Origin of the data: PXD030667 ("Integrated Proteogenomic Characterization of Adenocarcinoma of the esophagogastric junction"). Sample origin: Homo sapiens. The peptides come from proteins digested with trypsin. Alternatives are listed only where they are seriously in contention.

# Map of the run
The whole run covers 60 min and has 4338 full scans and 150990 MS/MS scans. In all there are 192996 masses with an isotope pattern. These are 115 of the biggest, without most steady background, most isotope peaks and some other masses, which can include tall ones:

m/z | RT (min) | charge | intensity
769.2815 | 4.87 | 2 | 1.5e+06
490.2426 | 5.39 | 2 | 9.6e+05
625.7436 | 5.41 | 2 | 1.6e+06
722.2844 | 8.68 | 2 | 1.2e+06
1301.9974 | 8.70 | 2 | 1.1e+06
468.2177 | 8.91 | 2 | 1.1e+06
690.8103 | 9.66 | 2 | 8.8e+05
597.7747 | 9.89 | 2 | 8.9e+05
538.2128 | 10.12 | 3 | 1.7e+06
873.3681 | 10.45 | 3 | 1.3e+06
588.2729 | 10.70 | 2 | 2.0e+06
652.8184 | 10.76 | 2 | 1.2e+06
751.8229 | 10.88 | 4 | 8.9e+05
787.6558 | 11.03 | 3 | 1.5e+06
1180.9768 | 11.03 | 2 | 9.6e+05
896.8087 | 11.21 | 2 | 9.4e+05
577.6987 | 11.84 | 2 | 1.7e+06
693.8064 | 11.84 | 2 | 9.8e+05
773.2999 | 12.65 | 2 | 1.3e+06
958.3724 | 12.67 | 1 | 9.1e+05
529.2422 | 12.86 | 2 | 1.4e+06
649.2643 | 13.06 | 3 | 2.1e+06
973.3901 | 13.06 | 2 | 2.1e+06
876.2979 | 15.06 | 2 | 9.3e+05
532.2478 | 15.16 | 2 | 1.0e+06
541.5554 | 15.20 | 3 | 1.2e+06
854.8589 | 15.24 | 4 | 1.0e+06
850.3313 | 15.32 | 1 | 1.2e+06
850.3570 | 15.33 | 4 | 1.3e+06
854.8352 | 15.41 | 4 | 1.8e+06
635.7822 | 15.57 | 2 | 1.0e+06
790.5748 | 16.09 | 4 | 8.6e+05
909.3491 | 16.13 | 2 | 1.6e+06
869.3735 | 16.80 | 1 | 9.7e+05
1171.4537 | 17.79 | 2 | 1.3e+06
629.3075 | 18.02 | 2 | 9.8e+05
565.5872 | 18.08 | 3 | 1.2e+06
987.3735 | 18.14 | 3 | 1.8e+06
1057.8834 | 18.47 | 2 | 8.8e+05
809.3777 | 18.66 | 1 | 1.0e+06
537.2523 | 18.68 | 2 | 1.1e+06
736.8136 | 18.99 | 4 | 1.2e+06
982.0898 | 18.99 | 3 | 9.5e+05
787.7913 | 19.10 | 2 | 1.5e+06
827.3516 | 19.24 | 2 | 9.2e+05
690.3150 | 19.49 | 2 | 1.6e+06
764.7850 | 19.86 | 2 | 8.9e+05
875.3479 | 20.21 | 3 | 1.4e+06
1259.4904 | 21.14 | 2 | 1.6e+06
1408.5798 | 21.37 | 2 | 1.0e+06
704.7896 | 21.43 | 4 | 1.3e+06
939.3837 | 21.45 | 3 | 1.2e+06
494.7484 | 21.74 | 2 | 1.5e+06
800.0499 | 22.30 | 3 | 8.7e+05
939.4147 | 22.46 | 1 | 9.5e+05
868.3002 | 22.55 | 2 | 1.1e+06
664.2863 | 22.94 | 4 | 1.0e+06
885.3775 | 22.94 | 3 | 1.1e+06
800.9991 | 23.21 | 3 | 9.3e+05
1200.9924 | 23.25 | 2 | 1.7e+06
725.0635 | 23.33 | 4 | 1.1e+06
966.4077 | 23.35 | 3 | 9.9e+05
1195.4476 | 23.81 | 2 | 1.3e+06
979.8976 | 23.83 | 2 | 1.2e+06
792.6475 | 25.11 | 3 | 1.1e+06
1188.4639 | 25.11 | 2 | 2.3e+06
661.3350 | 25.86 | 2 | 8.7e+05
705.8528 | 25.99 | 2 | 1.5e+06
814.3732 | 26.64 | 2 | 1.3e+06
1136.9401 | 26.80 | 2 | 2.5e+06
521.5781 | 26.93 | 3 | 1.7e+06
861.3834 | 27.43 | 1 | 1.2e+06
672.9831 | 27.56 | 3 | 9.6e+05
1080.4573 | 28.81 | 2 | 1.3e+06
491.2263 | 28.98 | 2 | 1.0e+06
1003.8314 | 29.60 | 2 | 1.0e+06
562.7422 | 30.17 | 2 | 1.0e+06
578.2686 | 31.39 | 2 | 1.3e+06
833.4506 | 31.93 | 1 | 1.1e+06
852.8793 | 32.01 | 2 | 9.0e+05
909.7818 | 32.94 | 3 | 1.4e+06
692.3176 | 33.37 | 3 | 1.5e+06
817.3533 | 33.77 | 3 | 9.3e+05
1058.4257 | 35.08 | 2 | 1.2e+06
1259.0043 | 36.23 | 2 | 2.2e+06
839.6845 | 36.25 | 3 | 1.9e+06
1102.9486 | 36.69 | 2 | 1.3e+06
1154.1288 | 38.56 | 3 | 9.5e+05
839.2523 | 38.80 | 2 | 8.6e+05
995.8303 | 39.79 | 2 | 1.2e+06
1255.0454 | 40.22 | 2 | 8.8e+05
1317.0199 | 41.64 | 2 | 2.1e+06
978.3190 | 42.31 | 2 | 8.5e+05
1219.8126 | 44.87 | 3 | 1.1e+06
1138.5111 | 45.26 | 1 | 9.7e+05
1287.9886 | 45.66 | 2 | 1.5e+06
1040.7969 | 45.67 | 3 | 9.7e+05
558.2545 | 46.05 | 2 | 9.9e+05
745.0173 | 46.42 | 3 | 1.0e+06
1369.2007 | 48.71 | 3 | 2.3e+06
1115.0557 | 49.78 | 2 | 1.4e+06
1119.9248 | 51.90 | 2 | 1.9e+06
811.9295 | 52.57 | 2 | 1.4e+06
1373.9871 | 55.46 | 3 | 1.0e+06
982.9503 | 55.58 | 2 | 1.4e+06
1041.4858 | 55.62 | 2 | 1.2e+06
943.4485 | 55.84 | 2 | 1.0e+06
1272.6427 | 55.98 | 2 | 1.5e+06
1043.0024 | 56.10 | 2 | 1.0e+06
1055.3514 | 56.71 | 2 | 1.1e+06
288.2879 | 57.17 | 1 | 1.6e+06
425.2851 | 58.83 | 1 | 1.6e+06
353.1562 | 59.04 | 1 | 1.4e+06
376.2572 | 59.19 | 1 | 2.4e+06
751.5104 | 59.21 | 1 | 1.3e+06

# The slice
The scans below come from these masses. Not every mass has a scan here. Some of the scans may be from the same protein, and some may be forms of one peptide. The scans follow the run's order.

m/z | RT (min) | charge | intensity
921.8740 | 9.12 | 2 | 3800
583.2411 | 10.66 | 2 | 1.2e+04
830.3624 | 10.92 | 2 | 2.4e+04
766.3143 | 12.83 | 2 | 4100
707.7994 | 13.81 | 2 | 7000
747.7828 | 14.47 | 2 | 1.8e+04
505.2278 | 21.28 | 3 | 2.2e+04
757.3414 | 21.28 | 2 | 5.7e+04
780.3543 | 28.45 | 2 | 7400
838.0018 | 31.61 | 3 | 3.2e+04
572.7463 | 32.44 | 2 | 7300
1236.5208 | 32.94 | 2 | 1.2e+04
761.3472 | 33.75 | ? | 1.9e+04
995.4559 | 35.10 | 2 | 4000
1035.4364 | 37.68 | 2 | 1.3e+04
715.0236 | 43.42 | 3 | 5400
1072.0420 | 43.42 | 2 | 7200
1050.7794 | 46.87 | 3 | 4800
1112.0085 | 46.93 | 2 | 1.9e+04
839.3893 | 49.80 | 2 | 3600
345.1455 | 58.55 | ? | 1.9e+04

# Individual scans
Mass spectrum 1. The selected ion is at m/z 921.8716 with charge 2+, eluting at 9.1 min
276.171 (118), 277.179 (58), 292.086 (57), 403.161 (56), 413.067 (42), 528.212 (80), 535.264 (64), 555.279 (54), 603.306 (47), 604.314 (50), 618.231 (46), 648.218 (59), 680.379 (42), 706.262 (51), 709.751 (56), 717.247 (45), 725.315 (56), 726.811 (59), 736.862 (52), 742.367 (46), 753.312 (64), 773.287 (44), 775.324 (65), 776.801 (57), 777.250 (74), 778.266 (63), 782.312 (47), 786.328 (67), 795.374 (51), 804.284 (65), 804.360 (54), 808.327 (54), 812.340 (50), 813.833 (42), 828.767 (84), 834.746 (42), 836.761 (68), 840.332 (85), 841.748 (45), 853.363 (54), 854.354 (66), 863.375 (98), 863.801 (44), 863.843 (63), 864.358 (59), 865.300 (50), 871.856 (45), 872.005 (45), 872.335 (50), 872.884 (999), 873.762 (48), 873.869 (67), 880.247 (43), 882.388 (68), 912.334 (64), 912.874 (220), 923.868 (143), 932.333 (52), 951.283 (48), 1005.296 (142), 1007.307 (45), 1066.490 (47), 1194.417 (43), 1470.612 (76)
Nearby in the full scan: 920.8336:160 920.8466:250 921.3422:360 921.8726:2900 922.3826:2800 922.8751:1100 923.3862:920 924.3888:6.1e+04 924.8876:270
Assignment: HSAGS(+79.97)GAEESNSSSTVQK
Probability: 0.50
Not ruled out: HS(+79.97)AGSGAEESNSSSTVQK (prob. 0.40)
The fragments leave the site open.
From: UPF0688 protein C1orf174 (C1orf174, Q8IYL3)
Fragment ions, taking the likeliest candidate:
872.884  parent-H3PO4^2
912.874  parent-H2O^2
840.332  b(17)-NH3^2
1470.612  b(16)-H3PO4
777.250  b(8)
648.218  b(7)
725.315  y(15)-H3PO4^2
804.360  y(17)-H3PO4^2
853.363  y(17)^2
808.327  b(9)-H3PO4
1066.490  y(10)
1194.417  b(12)

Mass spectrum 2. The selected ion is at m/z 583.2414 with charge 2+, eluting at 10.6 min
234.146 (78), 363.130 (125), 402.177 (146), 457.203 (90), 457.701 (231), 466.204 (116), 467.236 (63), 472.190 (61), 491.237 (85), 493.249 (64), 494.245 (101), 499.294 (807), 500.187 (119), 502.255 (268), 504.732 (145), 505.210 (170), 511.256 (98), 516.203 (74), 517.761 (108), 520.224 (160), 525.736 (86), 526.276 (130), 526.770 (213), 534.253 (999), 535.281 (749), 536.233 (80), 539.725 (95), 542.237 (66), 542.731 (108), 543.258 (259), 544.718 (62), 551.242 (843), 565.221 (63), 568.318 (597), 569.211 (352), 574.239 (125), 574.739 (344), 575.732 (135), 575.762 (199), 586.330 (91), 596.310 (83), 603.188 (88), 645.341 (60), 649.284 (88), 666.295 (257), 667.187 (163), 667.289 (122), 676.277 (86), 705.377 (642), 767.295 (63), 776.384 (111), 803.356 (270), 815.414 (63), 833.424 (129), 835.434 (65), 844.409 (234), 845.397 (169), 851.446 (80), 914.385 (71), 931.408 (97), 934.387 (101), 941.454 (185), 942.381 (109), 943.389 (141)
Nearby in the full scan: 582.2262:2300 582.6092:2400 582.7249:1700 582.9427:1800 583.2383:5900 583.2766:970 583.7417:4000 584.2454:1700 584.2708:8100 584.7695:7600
Assignment: SM(+15.99)QHS(+79.97)PNLR
Probability: 0.99
From: Nebulette (NEBL, O76041)
Fragment ions:
534.253  parent-H3PO4^2
551.242  parent-CH4SO^2
499.294  y(4)
705.377  y(6)-H3PO4
568.318  y(5)-H3PO4
569.211  b(5)-H3PO4
803.356  y(6)
666.295  y(5)
457.701  y(7)-NH3^2
667.187  b(5)
402.177  y(6)^2
833.424  y(7)-H3PO4
574.239  parent-H2O^2
363.130  b(3)
500.187  b(4)
466.204  y(7)^2
931.408  y(7)
539.725  y(8)^2
457.203  y(7)-H2O^2
603.188  b(5)-CH4SO
914.385  y(7)-NH3
472.190  a(4)

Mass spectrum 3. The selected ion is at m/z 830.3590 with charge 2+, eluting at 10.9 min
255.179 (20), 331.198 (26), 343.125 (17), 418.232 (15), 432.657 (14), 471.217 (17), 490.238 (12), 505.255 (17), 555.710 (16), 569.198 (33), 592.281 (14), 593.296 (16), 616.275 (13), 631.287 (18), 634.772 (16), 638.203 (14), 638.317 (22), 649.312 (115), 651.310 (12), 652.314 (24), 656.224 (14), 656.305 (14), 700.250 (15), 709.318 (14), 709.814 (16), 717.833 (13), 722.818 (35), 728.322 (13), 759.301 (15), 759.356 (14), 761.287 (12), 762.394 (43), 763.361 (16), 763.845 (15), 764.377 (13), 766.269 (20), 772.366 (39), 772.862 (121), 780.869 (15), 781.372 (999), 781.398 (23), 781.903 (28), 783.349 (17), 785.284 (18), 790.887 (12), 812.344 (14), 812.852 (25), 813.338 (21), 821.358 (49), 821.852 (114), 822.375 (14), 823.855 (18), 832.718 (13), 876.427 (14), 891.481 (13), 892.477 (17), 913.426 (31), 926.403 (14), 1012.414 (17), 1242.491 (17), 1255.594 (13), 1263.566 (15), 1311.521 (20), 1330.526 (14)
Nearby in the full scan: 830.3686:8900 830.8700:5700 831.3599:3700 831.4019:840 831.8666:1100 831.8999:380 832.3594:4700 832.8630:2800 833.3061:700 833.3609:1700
Assignment: KS(+79.97)TGDSQNLGSSSPSK
Probability: 0.70
Not ruled out: KST(+79.97)GDSQNLGSSSPSK (prob. 0.25)
The fragments leave the site open.
From: Growth arrest-specific protein 7 (GAS7, O60861)
Fragment ions, taking the likeliest candidate:
781.372  parent-H3PO4^2
649.312  y(7)
821.852  parent-NH3^2
821.358  parent-H2O^2
762.394  y(8)
569.198  b(5)
913.426  b(9)-H3PO4
331.198  y(3)
1311.521  b(13)-H2O
766.269  b(7)-H2O
505.255  y(5)
471.217  b(5)-H3PO4
1242.491  b(12)
1263.566  y(13)
418.232  y(4)
638.203  b(6)-H2O
656.224  b(6)
592.281  y(6)
876.427  y(9)
616.275  b(13)-H3PO4^2

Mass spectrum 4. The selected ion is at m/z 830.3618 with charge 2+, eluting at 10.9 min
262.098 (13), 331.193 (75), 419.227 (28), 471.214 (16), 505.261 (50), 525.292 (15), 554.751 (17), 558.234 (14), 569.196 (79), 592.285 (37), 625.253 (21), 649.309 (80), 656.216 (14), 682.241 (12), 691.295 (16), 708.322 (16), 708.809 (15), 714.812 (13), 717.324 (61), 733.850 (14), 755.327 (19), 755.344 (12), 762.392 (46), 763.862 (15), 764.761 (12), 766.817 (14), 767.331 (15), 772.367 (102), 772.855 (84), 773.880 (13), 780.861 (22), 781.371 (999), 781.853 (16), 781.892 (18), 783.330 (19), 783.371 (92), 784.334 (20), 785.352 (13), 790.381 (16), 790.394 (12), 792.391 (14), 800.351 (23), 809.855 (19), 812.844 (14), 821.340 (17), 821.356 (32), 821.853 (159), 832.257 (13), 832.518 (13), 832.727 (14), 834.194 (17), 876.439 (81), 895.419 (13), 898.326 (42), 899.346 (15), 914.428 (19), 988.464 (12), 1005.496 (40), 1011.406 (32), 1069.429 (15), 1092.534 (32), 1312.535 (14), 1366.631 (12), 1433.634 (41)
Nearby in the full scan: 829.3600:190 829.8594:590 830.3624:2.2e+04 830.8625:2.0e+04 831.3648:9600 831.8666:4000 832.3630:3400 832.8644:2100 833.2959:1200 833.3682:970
Assignment: KS(+79.97)TGDSQNLGSSSPSK
Probability: 0.50
Not ruled out: KST(+79.97)GDSQNLGSSSPSK (prob. 0.45)
The fragments leave the site open.
From: Growth arrest-specific protein 7 (GAS7, O60861)
Fragment ions, taking the likeliest candidate:
781.371  parent-H3PO4^2
821.853  parent-NH3^2
876.439  y(9)
649.309  y(7)
569.196  b(5)
331.193  y(3)
717.324  y(15)-H3PO4^2
505.261  y(5)
762.392  y(8)
898.326  b(8)
1433.634  y(15)-H3PO4
592.285  y(6)
821.356  parent-H2O^2
1011.406  b(9)
800.351  b(8)-H3PO4
708.322  b(15)-H3PO4^2
471.214  b(5)-H3PO4
656.216  b(6)

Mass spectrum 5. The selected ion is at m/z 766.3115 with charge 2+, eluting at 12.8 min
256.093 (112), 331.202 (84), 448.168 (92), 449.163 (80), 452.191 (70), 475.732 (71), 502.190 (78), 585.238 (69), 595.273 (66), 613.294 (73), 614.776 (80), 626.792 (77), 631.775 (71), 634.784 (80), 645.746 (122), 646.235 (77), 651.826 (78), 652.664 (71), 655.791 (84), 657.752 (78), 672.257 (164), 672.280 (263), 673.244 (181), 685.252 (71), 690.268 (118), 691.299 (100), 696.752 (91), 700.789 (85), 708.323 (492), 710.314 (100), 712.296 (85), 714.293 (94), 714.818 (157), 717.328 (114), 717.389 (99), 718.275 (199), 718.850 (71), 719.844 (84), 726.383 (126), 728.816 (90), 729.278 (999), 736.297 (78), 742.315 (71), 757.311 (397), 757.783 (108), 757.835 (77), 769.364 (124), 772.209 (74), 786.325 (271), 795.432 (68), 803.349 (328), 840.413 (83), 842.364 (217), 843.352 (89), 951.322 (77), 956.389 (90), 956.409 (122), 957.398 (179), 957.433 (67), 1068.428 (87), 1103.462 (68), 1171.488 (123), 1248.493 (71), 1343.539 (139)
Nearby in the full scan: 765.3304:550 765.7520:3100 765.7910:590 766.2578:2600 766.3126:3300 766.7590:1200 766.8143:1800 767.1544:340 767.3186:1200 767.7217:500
Assignment: STGDSQNLGSSS(+79.97)PSK
Probability: 0.75
Not ruled out: STGDSQNLGSS(+79.97)SPSK (prob. 0.10); STGDSQNLGSSSPS(+79.97)K (prob. 0.05)
The fragments leave the site open.
From: Growth arrest-specific protein 7 (GAS7, O60861)
Fragment ions, taking the likeliest candidate:
729.278  y(7)
757.311  parent-H2O^2
803.349  b(8)
786.325  b(8)-NH3
672.280  y(13)^2
842.364  y(8)
673.244  b(7)-NH3
672.257  y(6)
1343.539  y(13)
1171.488  y(11)
956.409  y(9)
690.268  b(7)
717.328  parent-H3PO4^2
714.293  y(14)-NH3^2
448.168  b(5)
843.352  b(9)-NH3
331.202  y(3)
585.238  y(5)
1103.462  b(12)-H3PO4

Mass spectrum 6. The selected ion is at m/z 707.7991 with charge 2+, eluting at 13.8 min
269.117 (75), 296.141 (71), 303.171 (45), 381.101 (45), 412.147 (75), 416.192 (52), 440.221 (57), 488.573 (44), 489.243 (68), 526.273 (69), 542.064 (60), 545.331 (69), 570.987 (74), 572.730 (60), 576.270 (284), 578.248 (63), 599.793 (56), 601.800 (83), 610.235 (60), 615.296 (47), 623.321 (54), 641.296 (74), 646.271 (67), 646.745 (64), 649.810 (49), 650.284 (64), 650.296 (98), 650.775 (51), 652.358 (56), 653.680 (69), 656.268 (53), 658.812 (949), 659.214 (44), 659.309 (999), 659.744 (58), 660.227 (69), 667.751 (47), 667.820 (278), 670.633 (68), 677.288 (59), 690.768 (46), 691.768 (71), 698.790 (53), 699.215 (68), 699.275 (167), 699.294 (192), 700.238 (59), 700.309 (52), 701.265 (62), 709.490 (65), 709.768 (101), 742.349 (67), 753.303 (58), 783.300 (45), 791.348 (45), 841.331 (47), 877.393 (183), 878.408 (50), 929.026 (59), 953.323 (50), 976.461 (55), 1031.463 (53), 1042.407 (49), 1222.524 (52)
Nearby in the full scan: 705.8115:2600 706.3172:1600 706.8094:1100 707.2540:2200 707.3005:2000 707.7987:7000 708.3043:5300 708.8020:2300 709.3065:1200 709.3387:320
Assignment: DRS(+79.97)VSVDSGEQR
Probability: 0.90
From: B-cell CLL/lymphoma 9-like protein (BCL9L, Q86UU0)
Fragment ions:
659.309  parent-H3PO4^2 13C
658.812  parent-H3PO4^2
576.270  y(5)
699.294  parent-NH3^2
877.393  y(8)
489.243  y(4)
650.284  y(11)^2
440.221  b(4)-H3PO4
976.461  y(9)
698.790  parent-H2O^2
303.171  y(2)

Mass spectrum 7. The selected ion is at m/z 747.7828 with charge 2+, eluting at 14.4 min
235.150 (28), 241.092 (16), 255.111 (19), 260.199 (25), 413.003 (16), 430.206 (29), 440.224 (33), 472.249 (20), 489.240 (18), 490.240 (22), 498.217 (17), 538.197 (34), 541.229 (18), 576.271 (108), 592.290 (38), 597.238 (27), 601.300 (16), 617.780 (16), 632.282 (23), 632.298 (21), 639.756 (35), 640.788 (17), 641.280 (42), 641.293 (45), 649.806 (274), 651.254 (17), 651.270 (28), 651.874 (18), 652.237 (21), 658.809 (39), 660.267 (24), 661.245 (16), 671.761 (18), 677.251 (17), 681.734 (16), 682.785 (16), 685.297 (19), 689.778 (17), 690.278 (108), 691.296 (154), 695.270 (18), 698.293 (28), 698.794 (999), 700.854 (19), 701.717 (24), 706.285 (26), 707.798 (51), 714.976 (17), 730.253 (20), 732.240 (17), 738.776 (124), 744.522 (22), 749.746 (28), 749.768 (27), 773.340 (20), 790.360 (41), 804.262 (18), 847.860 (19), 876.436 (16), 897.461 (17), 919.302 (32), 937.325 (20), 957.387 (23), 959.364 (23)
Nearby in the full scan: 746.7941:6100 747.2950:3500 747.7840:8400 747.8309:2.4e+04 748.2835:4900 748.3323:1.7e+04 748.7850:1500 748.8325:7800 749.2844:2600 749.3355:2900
Relative to scan 6, the neutral mass is about 79.97 Da heavier. The peaks in common include scan 6's y(4) and y(5). Moved by the same mass, divided by the ion's charge: that scan's y(11)^2 to 690.278.
Assignment: DRS(+79.97)VS(+79.97)VDSGEQR
Probability: 0.99
From: B-cell CLL/lymphoma 9-like protein (BCL9L, Q86UU0)
Fragment ions:
698.794  parent-H3PO4^2
691.296  y(6)
738.776  parent-H2O^2
690.278  y(11)^2
576.271  y(5)
641.280  y(11)-H3PO4^2
790.360  y(7)
538.197  b(4)
440.224  b(4)-H3PO4
919.302  b(7)
430.206  y(8)-H3PO4^2
706.285  b(6)-H3PO4
773.340  y(7)-NH3
255.111  b(2)-NH3
489.240  y(4)
804.262  b(6)

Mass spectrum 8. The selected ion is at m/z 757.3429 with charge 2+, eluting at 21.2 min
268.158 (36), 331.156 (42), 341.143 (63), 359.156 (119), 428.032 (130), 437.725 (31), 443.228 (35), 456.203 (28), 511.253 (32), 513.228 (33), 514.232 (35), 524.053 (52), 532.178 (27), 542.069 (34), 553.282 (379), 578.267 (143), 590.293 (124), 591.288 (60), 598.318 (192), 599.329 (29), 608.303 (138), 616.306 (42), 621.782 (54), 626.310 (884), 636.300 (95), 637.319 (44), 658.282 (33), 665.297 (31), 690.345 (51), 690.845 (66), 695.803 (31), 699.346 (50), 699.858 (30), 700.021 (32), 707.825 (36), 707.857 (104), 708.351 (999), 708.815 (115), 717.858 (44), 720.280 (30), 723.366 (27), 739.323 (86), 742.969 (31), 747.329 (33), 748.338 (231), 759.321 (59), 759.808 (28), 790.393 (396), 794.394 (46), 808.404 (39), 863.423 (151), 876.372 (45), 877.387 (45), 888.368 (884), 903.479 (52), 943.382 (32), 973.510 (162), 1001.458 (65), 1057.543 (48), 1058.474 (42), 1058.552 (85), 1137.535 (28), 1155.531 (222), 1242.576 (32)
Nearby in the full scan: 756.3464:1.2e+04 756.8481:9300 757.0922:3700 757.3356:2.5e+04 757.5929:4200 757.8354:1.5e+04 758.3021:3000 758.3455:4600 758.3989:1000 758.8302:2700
Assignment: PSSSPGIPAS(+79.97)PGSHR
Probability: 0.99
From: Growth arrest-specific protein 7 (GAS7, O60861)
Fragment ions:
708.351  parent-H3PO4^2
626.310  b(7)
888.368  y(8)
790.393  y(8)-H3PO4
553.282  y(5)
748.338  parent-H2O^2
1155.531  y(11)
598.318  a(7)
863.423  b(10)-H3PO4
578.267  y(11)^2
608.303  b(7)-H2O
359.156  b(4)
708.815  y(14)^2
1001.458  y(9)
341.143  b(4)-H2O
621.782  y(12)^2
903.479  y(9)-H3PO4
1057.543  y(11)-H3PO4
794.394  b(9)
616.306  y(13)-H3PO4^2
513.228  b(6)
943.382  b(10)-H2O
1242.576  y(12)
665.297  y(13)^2
720.280  y(6)
456.203  b(5)
723.366  b(8)

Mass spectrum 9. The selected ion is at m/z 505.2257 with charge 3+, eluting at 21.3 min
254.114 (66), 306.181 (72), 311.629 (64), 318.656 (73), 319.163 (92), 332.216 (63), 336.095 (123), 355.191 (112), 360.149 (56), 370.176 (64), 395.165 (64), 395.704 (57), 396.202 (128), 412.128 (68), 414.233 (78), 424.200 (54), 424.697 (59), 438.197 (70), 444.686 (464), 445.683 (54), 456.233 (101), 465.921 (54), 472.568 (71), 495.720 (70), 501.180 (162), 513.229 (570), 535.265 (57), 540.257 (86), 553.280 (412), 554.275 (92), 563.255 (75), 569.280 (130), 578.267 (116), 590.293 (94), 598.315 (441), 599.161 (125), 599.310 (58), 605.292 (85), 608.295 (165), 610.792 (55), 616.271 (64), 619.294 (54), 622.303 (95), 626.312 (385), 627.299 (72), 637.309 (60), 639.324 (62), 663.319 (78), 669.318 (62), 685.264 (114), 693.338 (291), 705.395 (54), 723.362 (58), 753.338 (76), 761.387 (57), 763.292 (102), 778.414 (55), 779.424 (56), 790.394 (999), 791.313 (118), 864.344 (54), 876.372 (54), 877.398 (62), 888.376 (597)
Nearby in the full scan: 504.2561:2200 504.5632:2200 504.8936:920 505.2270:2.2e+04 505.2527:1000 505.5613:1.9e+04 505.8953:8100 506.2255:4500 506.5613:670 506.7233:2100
Same neutral mass as scan 8, at another charge and at about the same time. Shared peaks include scan 8's b(6), b(7), b(8), y(5), y(8) and y(11)^2.
Assignment: PSSSPGIPAS(+79.97)PGSHR
Probability: 0.99
From: Growth arrest-specific protein 7 (GAS7, O60861)
Fragment ions:
790.394  y(8)-H3PO4
888.376  y(8)
513.229  b(6)
444.686  y(8)^2
598.315  a(7)
553.280  y(5)
626.312  b(7)
693.338  y(7)-H3PO4
608.295  b(7)-H2O
336.095  PAS(+79.97) internal
791.313  y(7)
578.267  y(11)^2
456.233  y(4)
622.303  y(6)-H3PO4
472.568  parent-H3PO4^3
438.197  b(5)-H2O
254.114  b(3)-H2O
723.362  b(8)
395.704  y(8)-H3PO4^2
535.265  y(5)-H2O

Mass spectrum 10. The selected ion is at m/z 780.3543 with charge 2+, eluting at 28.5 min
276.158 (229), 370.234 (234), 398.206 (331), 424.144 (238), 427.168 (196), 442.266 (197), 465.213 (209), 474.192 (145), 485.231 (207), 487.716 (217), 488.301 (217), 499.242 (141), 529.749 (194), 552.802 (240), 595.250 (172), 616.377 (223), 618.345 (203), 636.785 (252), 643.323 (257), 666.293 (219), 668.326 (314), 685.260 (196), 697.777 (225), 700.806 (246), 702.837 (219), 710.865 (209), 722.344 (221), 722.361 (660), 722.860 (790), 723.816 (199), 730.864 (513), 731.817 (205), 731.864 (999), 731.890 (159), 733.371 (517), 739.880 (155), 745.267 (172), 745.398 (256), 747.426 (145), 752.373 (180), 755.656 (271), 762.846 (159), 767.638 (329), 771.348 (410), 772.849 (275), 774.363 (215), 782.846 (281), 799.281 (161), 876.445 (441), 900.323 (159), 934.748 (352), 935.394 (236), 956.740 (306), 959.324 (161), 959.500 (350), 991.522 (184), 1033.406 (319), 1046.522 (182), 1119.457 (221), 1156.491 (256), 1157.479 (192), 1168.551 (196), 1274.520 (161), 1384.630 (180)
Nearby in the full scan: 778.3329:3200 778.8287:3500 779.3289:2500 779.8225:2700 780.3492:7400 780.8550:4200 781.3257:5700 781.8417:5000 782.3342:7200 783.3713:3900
Assignment: ASEKS(+79.97)TMEQLVEK
Probability: 0.75
Not ruled out: AS(+79.97)EKSTMEQLVEK (prob. 0.10); ASEKST(+79.97)MEQLVEK (prob. 0.10)
The fragments leave the site open.
From: Myotubularin-related protein 13 (SBF2, Q86WG5)
Fragment ions, taking the likeliest candidate:
876.445  y(7)
771.348  parent-H2O^2
959.500  y(8)-H2O
398.206  b(4)-H2O
745.398  y(6)
276.158  y(2)
616.377  y(5)
487.716  b(9)-H3PO4^2
488.301  y(4)
485.231  b(5)-H3PO4
1046.522  y(9)-H3PO4
1384.630  y(11)-NH3

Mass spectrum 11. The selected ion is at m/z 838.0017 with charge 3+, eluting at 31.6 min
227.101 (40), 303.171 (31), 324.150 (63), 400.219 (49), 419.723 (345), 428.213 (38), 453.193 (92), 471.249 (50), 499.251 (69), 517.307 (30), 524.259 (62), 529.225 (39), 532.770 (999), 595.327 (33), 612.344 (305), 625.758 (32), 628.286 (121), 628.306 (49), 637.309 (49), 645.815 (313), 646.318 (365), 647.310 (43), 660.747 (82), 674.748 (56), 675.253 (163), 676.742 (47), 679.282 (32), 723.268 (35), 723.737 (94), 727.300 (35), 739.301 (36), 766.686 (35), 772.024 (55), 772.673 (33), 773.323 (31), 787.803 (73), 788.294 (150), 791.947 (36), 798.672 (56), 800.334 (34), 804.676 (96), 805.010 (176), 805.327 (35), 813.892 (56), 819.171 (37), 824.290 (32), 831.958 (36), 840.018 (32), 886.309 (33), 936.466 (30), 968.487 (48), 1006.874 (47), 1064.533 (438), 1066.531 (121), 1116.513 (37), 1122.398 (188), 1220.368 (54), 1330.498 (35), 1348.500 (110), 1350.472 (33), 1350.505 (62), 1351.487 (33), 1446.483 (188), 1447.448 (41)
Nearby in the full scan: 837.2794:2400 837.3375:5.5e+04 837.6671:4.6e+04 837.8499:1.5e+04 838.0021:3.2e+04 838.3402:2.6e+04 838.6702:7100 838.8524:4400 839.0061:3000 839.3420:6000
Assignment: not identified

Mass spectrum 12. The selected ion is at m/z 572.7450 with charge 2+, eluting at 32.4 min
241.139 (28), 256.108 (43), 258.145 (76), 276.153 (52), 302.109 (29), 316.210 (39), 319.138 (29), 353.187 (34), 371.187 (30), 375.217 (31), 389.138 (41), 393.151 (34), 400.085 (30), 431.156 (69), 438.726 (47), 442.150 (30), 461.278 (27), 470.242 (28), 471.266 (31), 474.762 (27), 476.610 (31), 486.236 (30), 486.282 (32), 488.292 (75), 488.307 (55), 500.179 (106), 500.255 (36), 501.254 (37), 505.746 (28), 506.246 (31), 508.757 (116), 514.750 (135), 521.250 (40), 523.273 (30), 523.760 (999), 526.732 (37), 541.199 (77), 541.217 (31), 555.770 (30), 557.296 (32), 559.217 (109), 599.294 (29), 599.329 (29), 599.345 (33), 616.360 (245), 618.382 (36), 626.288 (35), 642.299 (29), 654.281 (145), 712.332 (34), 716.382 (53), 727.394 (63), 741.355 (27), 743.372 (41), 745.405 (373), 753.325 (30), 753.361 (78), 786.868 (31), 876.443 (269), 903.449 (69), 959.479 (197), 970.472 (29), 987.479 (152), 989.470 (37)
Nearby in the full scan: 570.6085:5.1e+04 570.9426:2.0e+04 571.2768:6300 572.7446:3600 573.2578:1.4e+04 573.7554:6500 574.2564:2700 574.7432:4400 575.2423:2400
Assignment: S(+79.97)TMEQLVEK
Probability: 0.75
Not ruled out: ST(+79.97)MEQLVEK (prob. 0.20)
The fragments leave the site open.
From: Myotubularin-related protein 13 (SBF2, Q86WG5)
Fragment ions, taking the likeliest candidate:
523.760  parent-H3PO4^2
745.405  y(6)
876.443  y(7)
616.360  y(5)
959.479  y(8)-H2O
559.217  b(5)-H3PO4
258.145  y(2)-H2O
431.156  b(4)-H3PO4
727.394  y(6)-H2O
488.307  y(4)
276.153  y(2)
438.726  y(7)^2
375.217  y(3)
371.187  EQL internal
599.329  y(5)-NH3

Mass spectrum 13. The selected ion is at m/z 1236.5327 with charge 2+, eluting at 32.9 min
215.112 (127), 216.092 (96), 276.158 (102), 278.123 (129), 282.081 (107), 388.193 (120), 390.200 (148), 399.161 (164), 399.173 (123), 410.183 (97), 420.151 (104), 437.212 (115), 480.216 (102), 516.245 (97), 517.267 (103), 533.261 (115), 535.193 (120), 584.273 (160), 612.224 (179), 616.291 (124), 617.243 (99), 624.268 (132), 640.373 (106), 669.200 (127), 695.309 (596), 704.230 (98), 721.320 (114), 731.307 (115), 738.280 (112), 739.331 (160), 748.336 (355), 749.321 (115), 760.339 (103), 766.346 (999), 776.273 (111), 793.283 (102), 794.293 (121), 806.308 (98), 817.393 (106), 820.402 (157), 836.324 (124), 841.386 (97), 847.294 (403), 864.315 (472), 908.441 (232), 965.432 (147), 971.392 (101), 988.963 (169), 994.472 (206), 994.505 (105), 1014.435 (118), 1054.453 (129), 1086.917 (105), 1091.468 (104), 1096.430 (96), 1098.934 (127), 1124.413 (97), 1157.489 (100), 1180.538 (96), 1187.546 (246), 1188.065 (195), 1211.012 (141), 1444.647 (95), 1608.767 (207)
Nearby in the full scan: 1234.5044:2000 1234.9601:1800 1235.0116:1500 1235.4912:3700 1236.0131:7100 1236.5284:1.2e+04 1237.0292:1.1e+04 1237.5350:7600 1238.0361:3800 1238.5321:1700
Assignment: S(+79.97)QNSPQAAPTSSLESSSSIEQEK
Probability: 0.85
Not ruled out: SQNS(+79.97)PQAAPTSSLESSSSIEQEK (prob. 0.05)
The fragments leave the site open.
From: Myotubularin-related protein 13 (SBF2, Q86WG5)
Fragment ions, taking the likeliest candidate:
766.346  b(8)-H3PO4
695.309  b(7)-H3PO4
864.315  b(8)
847.294  b(8)-NH3
1187.546  parent-H3PO4^2
1608.767  y(15)
994.472  y(9)
399.161  b(4)-H3PO4
820.402  y(7)
624.268  b(6)-H3PO4
533.261  y(4)
776.273  b(7)-NH3
793.283  b(7)
276.158  y(2)
704.230  b(6)-H2O

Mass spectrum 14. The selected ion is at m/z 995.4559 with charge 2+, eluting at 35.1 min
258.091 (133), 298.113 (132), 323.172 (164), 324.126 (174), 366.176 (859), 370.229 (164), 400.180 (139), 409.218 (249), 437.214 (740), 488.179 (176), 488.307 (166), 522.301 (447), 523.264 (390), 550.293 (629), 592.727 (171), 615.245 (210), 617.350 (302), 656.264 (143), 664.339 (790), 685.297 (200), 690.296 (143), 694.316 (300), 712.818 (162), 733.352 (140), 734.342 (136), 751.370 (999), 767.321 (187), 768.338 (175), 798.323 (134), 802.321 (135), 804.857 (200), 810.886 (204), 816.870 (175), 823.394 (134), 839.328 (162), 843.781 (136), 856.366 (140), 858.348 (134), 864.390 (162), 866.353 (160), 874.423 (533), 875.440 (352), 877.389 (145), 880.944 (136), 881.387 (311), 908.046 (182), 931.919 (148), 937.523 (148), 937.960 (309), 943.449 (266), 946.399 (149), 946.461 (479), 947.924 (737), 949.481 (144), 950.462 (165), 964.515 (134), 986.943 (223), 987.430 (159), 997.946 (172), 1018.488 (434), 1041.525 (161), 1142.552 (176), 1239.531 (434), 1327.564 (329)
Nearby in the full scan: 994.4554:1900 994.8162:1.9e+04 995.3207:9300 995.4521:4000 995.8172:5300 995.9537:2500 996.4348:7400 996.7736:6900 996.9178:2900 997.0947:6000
Assignment: LDHALNSPTS(+79.97)PC(+57.02)EEVIK
Probability: 0.98
From: Phytanoyl-CoA hydroxylase-interacting protein-like (PHYHIPL, Q96FC7)
Fragment ions:
751.370  b(7)
366.176  b(3)
664.339  b(6)
437.214  b(4)
550.293  b(5)
874.423  y(7)
946.461  parent-H3PO4^2
522.301  a(5)
1018.488  b(10)-H3PO4
1239.531  y(10)
881.387  y(15)^2
617.350  y(5)
943.449  y(8)-H3PO4
409.218  a(4)
986.943  parent-NH3^2
615.245  PC(+57.02)EEV internal
767.321  b(14)-H3PO4^2
768.338  y(13)-H2O^2
816.870  b(15)-H3PO4^2
488.307  y(4)
949.481  b(9)
733.352  b(7)-H2O
400.180  NSPT internal
734.342  b(7)-NH3
258.091  PC(+57.02) internal

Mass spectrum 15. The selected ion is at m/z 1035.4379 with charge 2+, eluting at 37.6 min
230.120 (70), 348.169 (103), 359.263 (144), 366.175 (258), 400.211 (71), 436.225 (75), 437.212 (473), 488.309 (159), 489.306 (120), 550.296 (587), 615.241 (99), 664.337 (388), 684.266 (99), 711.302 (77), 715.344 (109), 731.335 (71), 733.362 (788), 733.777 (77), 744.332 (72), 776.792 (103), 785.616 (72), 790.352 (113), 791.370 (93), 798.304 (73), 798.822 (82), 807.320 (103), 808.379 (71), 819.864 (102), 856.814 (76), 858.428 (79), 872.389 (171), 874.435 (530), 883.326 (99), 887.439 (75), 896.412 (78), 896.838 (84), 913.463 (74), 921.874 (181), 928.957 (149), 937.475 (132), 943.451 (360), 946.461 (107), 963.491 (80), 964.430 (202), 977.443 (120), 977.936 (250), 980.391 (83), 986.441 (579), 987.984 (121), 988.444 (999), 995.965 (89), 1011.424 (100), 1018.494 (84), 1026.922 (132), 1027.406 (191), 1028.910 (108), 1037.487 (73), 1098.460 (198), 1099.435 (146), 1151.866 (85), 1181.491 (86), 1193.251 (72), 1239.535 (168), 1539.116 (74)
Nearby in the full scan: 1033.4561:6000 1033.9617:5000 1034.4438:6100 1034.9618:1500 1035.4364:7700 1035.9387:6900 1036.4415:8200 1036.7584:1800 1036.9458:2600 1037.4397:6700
Against scan 14, this peptide measures about 79.96 Da heavier. Recurring here: that scan's b(3), b(4), b(5), b(6), y(4), y(7) and y(10).
Assignment: LDHALNS(+79.97)PTS(+79.97)PC(+57.02)EEVIK
Probability: 0.95
From: Phytanoyl-CoA hydroxylase-interacting protein-like (PHYHIPL, Q96FC7)
Fragment ions:
733.362  b(7)-H3PO4
550.296  b(5)
986.441  parent-H3PO4^2
874.435  y(7)
437.212  b(4)
664.337  b(6)
943.451  y(8)-H3PO4
366.175  b(3)
1098.460  b(10)-H3PO4
872.389  y(15)-H3PO4^2
1239.535  y(10)
488.309  y(4)
359.263  y(3)
1026.922  parent-NH3^2
348.169  b(3)-H2O
807.320  b(14)-H3PO4^2
1011.424  b(9)-H2O
615.241  PC(+57.02)EEV internal
896.838  b(15)-H2O^2
436.225  HALN internal

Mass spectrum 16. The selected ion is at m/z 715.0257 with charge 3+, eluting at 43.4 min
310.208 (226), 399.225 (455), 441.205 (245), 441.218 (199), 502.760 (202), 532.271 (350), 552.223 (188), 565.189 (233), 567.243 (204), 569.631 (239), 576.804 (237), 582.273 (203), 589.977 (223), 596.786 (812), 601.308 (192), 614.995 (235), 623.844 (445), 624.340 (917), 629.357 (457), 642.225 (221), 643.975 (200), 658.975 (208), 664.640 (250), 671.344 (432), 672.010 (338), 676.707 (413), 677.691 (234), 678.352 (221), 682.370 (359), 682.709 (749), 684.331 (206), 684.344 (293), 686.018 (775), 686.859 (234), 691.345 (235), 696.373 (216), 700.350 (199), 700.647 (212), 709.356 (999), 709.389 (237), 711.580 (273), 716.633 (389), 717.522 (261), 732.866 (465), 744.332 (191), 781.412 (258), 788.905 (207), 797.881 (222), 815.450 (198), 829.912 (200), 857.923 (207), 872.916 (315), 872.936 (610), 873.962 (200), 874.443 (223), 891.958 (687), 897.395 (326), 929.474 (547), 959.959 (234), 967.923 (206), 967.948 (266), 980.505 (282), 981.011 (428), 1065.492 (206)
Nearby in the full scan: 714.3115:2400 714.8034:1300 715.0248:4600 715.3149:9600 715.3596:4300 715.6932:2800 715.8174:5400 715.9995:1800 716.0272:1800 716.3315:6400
Assignment: SPTLSQVHSPLVTS(+79.97)PSANLK
Probability: 0.45
Not ruled out: SPTLSQVHSPLVT(+79.97)SPSANLK (prob. 0.10); something unlisted (prob. 0.45)
The fragments leave the site open.
From: B-cell CLL/lymphoma 9-like protein (BCL9L, Q86UU0), if the peptide is right
Fragment ions, taking the likeliest candidate:
709.356  parent-NH3^3
686.018  y(19)^3
682.709  parent-H3PO4^3 13C
872.936  y(16)^2
929.474  y(17)^2
629.357  y(6)
399.225  b(4)
623.844  b(12)^2
682.370  parent-H3PO4^3
897.395  y(8)
797.881  b(15)-NH3^2

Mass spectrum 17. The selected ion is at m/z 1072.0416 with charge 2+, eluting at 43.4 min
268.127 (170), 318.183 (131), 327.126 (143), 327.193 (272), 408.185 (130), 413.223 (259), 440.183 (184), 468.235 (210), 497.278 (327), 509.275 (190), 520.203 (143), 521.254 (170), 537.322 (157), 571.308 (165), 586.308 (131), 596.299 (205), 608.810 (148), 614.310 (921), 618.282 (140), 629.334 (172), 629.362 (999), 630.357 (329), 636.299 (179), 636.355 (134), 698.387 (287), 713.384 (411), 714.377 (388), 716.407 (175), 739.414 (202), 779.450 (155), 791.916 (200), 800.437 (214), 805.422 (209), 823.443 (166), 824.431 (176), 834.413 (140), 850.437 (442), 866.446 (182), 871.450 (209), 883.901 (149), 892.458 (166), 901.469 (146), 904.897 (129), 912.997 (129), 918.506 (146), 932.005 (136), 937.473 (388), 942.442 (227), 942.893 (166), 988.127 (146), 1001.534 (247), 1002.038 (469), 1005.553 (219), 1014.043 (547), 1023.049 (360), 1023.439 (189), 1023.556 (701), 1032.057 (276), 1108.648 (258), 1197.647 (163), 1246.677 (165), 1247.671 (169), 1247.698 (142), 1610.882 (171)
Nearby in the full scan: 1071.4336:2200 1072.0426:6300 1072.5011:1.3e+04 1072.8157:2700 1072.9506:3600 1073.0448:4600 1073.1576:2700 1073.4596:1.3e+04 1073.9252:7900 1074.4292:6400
Assignment: SPTLSQVHSPLVTS(+79.97)PSANLK
Probability: 0.85
Not ruled out: something unlisted (prob. 0.15)
From: B-cell CLL/lymphoma 9-like protein (BCL9L, Q86UU0)
Fragment ions:
629.362  y(6)
614.310  b(6)
1023.556  parent-H3PO4^2 13C
850.437  b(8)
713.384  b(7)
937.473  b(9)
1023.049  parent-H3PO4^2
698.387  y(7)-H3PO4
1108.648  y(11)-H3PO4
942.442  b(18)^2
596.299  b(6)-H2O
716.407  y(14)-H3PO4^2
268.127  b(3)-H2O
1247.671  b(12) 13C
1246.677  b(12)

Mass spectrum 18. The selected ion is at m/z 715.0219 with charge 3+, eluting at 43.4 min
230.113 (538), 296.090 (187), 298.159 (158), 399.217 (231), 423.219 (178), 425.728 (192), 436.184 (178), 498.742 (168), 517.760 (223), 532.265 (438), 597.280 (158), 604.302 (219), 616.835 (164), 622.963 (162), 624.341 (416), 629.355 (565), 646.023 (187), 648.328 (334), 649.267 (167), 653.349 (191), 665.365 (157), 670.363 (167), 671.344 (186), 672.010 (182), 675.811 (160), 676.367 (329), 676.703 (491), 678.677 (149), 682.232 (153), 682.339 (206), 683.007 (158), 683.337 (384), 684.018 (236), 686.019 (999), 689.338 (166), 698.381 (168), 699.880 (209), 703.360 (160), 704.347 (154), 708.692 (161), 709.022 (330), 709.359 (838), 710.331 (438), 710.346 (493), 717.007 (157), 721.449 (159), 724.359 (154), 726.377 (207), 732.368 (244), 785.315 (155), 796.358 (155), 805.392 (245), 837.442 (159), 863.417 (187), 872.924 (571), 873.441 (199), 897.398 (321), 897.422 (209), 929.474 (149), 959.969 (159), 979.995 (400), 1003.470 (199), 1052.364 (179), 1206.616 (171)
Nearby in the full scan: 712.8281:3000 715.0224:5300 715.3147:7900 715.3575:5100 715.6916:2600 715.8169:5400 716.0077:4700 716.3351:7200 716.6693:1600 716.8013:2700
Assignment: SPTLSQVHSPLVTS(+79.97)PSANLK
Probability: 0.95
From: B-cell CLL/lymphoma 9-like protein (BCL9L, Q86UU0)
Fragment ions:
686.019  y(19)^3
709.359  parent-NH3^3
872.924  y(16)^2
629.355  y(6)
979.995  y(18)^2
709.022  parent-H2O^3
897.398  y(8)
399.217  b(4)
517.760  b(10)^2
425.728  b(8)^2
1206.616  y(11)
498.742  y(9)^2
698.381  y(7)-H3PO4
597.280  b(6)-NH3
665.365  b(13)-H2O^2
796.358  y(7)
929.474  y(17)^2

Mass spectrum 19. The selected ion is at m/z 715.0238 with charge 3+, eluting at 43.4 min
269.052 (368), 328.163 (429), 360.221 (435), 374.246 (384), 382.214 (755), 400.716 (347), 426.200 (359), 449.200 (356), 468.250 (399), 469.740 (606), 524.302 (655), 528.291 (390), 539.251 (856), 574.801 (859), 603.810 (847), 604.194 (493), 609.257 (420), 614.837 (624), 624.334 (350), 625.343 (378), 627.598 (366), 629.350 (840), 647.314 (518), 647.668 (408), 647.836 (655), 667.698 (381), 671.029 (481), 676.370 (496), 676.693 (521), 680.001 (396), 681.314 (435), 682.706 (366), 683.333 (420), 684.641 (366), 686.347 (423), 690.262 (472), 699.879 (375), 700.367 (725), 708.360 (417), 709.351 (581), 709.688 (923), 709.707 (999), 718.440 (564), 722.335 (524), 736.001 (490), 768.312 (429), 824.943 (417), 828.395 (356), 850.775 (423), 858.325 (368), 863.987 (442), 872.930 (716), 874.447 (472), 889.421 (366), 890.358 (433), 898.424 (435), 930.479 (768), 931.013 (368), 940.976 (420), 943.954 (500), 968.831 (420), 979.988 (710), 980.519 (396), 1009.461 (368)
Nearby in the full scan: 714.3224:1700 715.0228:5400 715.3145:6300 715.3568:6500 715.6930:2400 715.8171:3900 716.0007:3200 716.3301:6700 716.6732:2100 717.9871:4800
Same precursor as scan 18 and at about the same time. Shared peaks include that scan's y(6), y(16)^2 and y(18)^2.
Assignment: SPTLSQVHSPLVTS(+79.97)PSANLK
Probability: 0.60
Not ruled out: SPTLSQVHS(+79.97)PLVTSPSANLK (prob. 0.20); SPTLSQVHSPLVT(+79.97)SPSANLK (prob. 0.05); something unlisted (prob. 0.15)
The fragments leave the site open.
From: B-cell CLL/lymphoma 9-like protein (BCL9L, Q86UU0)
Fragment ions, taking the likeliest candidate:
709.688  parent-NH3^3 13C
603.810  y(11)^2
629.350  y(6)
872.930  y(16)^2
979.988  y(18)^2
614.837  b(12)-H2O^2
709.351  parent-NH3^3
647.314  y(12)^2
468.250  b(5)-H2O
374.246  y(3)
931.013  y(18)-H3PO4^2
449.200  y(8)^2

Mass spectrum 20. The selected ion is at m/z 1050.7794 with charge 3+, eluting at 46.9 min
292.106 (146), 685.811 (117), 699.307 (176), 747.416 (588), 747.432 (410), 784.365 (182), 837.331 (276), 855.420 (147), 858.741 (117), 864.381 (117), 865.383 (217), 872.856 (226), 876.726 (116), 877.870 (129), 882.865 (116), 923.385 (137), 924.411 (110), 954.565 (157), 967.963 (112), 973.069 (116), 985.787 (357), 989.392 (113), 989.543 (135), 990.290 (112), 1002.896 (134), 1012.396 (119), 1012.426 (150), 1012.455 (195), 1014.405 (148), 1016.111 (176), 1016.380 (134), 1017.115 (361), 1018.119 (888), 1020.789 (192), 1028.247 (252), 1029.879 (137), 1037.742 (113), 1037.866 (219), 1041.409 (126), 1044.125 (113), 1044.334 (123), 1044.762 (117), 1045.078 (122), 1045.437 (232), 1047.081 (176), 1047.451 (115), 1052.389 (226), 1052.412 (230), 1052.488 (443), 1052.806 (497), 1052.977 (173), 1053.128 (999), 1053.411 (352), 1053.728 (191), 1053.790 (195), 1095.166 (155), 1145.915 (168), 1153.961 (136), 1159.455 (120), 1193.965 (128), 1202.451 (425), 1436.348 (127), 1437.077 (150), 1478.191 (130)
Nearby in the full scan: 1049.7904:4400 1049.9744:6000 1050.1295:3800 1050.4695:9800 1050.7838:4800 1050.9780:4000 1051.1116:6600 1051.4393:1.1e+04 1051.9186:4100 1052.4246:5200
Assignment: VNRPGWNEDDDVS(+79.97)VS(+79.97)DESELPTSTTLK
Probability: 0.30
Not ruled out: VNRPGWNEDDDVSVS(+79.97)DES(+79.97)ELPTSTTLK (prob. 0.20); VNRPGWNEDDDVS(+79.97)VSDES(+79.97)ELPTSTTLK (prob. 0.10); something unlisted (prob. 0.40)
The fragments leave the site open.
From: Myotubularin-related protein 13 (SBF2, Q86WG5), if the peptide is right
Fragment ions, taking the likeliest candidate:
1018.119  parent-H3PO4^3
1202.451  b(20)^2
747.432  y(7)
1037.866  b(17)^2
699.307  b(12)^2
1145.915  b(19)^2
1437.077  b(25)-H2O^2
989.543  y(9)
1193.965  b(20)-NH3^2
1044.762  parent-H2O^3

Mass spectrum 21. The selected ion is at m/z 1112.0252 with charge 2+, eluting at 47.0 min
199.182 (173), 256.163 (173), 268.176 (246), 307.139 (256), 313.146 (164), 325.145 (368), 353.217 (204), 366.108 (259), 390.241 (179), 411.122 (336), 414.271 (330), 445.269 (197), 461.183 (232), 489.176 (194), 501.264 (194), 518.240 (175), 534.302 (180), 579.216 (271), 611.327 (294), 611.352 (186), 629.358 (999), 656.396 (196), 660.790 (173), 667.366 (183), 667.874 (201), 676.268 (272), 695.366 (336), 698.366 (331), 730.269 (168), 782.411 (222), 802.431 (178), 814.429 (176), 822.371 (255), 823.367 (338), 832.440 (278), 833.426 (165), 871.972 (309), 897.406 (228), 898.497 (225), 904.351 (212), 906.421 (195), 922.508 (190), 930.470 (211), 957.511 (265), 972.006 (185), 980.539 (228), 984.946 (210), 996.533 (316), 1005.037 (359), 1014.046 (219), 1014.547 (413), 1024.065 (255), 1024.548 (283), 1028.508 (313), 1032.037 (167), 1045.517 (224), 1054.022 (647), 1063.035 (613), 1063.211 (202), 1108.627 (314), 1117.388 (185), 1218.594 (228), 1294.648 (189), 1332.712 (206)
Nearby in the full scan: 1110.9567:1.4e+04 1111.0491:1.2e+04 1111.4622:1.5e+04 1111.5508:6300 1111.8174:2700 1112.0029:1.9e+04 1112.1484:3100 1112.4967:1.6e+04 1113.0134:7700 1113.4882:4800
Assignment: S(+79.97)PTLSQVHSPLVTS(+79.97)PSANLK
Probability: 0.80
Not ruled out: S(+79.97)PTLSQVHSPLVT(+79.97)SPSANLK (prob. 0.05)
The fragments leave the site open.
From: B-cell CLL/lymphoma 9-like protein (BCL9L, Q86UU0)
Fragment ions, taking the likeliest candidate:
629.358  y(6)
1063.035  parent-H3PO4^2
695.366  b(7)-H3PO4
698.366  y(7)-H3PO4
1108.627  y(11)-H3PO4
1028.508  y(19)^2
832.440  b(8)-H3PO4
676.268  b(6)-H2O
366.108  b(3)
461.183  b(4)-H2O
897.406  y(8)
898.497  y(9)-H3PO4
1332.712  y(13)-H3PO4
445.269  y(4)
611.352  y(6)-H2O

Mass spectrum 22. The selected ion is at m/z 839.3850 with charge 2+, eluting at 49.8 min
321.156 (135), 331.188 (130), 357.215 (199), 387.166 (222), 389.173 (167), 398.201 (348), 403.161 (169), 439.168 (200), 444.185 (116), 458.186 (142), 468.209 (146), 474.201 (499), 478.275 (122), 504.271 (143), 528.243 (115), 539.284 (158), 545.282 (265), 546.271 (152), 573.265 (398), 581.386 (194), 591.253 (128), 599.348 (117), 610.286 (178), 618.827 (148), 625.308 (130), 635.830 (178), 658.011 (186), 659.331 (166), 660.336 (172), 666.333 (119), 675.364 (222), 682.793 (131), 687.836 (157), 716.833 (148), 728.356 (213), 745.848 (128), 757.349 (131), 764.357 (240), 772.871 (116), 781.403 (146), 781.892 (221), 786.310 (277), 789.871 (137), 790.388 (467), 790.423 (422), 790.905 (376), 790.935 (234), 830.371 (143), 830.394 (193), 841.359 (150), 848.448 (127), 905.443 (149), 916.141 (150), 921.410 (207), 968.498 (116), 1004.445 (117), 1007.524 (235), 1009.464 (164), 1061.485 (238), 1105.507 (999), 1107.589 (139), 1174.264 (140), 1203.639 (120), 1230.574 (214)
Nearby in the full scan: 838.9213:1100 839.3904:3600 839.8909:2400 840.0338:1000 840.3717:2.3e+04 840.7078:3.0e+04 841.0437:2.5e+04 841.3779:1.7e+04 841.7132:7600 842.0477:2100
Assignment: SPSMAVPSPGWVAS(+79.97)PK
Probability: 0.85
Not ruled out: something unlisted (prob. 0.15)
From: B-cell CLL/lymphoma 9-like protein (BCL9L, Q86UU0)
Fragment ions:
1105.507  y(10)
474.201  b(5)
790.388  parent-H3PO4^2
573.265  b(6)
1007.524  y(10)-H3PO4
387.166  PSMA internal
921.410  y(8)
830.394  parent-H2O^2
403.161  b(4)
504.271  y(10)-H3PO4^2
757.349  b(8)

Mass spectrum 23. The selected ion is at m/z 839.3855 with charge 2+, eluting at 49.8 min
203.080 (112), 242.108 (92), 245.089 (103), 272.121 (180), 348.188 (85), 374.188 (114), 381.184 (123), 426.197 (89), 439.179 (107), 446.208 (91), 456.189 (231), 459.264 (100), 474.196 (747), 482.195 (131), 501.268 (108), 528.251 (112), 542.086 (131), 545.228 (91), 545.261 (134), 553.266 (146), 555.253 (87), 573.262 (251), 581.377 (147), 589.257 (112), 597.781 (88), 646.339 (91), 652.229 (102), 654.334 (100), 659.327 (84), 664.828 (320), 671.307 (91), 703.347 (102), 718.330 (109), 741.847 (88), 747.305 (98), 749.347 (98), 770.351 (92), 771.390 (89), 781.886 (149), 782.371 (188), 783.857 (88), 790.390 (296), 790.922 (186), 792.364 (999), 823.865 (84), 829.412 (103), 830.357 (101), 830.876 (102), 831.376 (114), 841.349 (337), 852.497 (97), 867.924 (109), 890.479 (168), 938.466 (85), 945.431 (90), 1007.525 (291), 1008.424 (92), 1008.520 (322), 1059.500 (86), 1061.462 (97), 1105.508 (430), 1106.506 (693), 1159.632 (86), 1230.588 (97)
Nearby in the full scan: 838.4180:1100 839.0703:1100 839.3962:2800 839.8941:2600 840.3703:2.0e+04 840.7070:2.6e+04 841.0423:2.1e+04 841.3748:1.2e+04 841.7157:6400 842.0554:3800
Same precursor as scan 22 and at about the same time. Shared peaks include scan 22's b(5), b(6) and y(10).
Assignment: SPSMAVPSPGWVAS(+79.97)PK
Probability: 0.90
From: B-cell CLL/lymphoma 9-like protein (BCL9L, Q86UU0)
Fragment ions:
474.196  b(5)
1105.508  y(10)
1008.520  y(10)-H3PO4 13C
790.390  parent-H3PO4^2
1007.525  y(10)-H3PO4
573.262  b(6)
456.189  b(5)-H2O
272.121  b(3)
482.195  y(4)
831.376  parent-NH3^2 13C
830.876  parent-NH3^2
555.253  b(6)-H2O

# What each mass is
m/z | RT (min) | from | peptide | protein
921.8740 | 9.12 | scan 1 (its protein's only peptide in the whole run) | HSAGS(+79.97)GAEESNSSSTVQK (site uncertain) | C1orf174 (rests on one peptide)
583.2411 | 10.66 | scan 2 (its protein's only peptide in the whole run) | SM(+15.99)QHS(+79.97)PNLR | NEBL (rests on one peptide)
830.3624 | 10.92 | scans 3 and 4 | KS(+79.97)TGDSQNLGSSSPSK (site uncertain) | GAS7
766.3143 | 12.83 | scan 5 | STGDSQNLGSSS(+79.97)PSK (site uncertain) | GAS7
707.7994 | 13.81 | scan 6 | DRS(+79.97)VSVDSGEQR | BCL9L
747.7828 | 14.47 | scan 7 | DRS(+79.97)VS(+79.97)VDSGEQR | BCL9L
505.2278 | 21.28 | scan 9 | PSSSPGIPAS(+79.97)PGSHR | GAS7
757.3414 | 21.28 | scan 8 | PSSSPGIPAS(+79.97)PGSHR | GAS7
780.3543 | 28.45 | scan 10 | ASEKS(+79.97)TMEQLVEK (site uncertain) | SBF2
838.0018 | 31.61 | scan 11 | unlabelled | -
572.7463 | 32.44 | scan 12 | S(+79.97)TMEQLVEK (site uncertain) | SBF2
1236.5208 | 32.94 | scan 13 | S(+79.97)QNSPQAAPTSSLESSSSIEQEK (site uncertain) | SBF2
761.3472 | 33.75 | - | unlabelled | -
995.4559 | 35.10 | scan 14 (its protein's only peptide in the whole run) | LDHALNSPTS(+79.97)PC(+57.02)EEVIK | PHYHIPL (rests on one peptide)
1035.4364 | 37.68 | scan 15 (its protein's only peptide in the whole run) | LDHALNS(+79.97)PTS(+79.97)PC(+57.02)EEVIK | PHYHIPL (rests on one peptide)
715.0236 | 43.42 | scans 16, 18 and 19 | SPTLSQVHSPLVTS(+79.97)PSANLK | BCL9L
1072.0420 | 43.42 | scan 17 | SPTLSQVHSPLVTS(+79.97)PSANLK | BCL9L
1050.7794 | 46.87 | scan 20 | VNRPGWNEDDDVS(+79.97)VS(+79.97)DESELPTSTTLK (only a guess) | SBF2, if the peptide is right
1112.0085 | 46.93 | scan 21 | S(+79.97)PTLSQVHSPLVTS(+79.97)PSANLK (site uncertain) | BCL9L
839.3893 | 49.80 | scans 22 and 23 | SPSMAVPSPGWVAS(+79.97)PK | BCL9L
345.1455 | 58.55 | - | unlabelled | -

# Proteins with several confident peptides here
- Scans 3, 4, 5, 8 and 9: 3 peptides of Growth arrest-specific protein 7 (GAS7, O60861). These scans cover residues 108-122 and 151-166 of its 476 residues.
- Scans 6, 7, 17, 18, 19, 21, 22 and 23: 3 peptides of B-cell CLL/lymphoma 9-like protein (BCL9L, Q86UU0). These scans cover residues 114-125, 934-953 and 997-1012 of its 1499 residues. Scan 16 may belong here too.
- Scans 10, 12 and 13: 3 peptides of Myotubularin-related protein 13 (SBF2, Q86WG5). These scans cover residues 1100-1112 and 1211-1233 of its 1849 residues. Scan 20 may belong here too.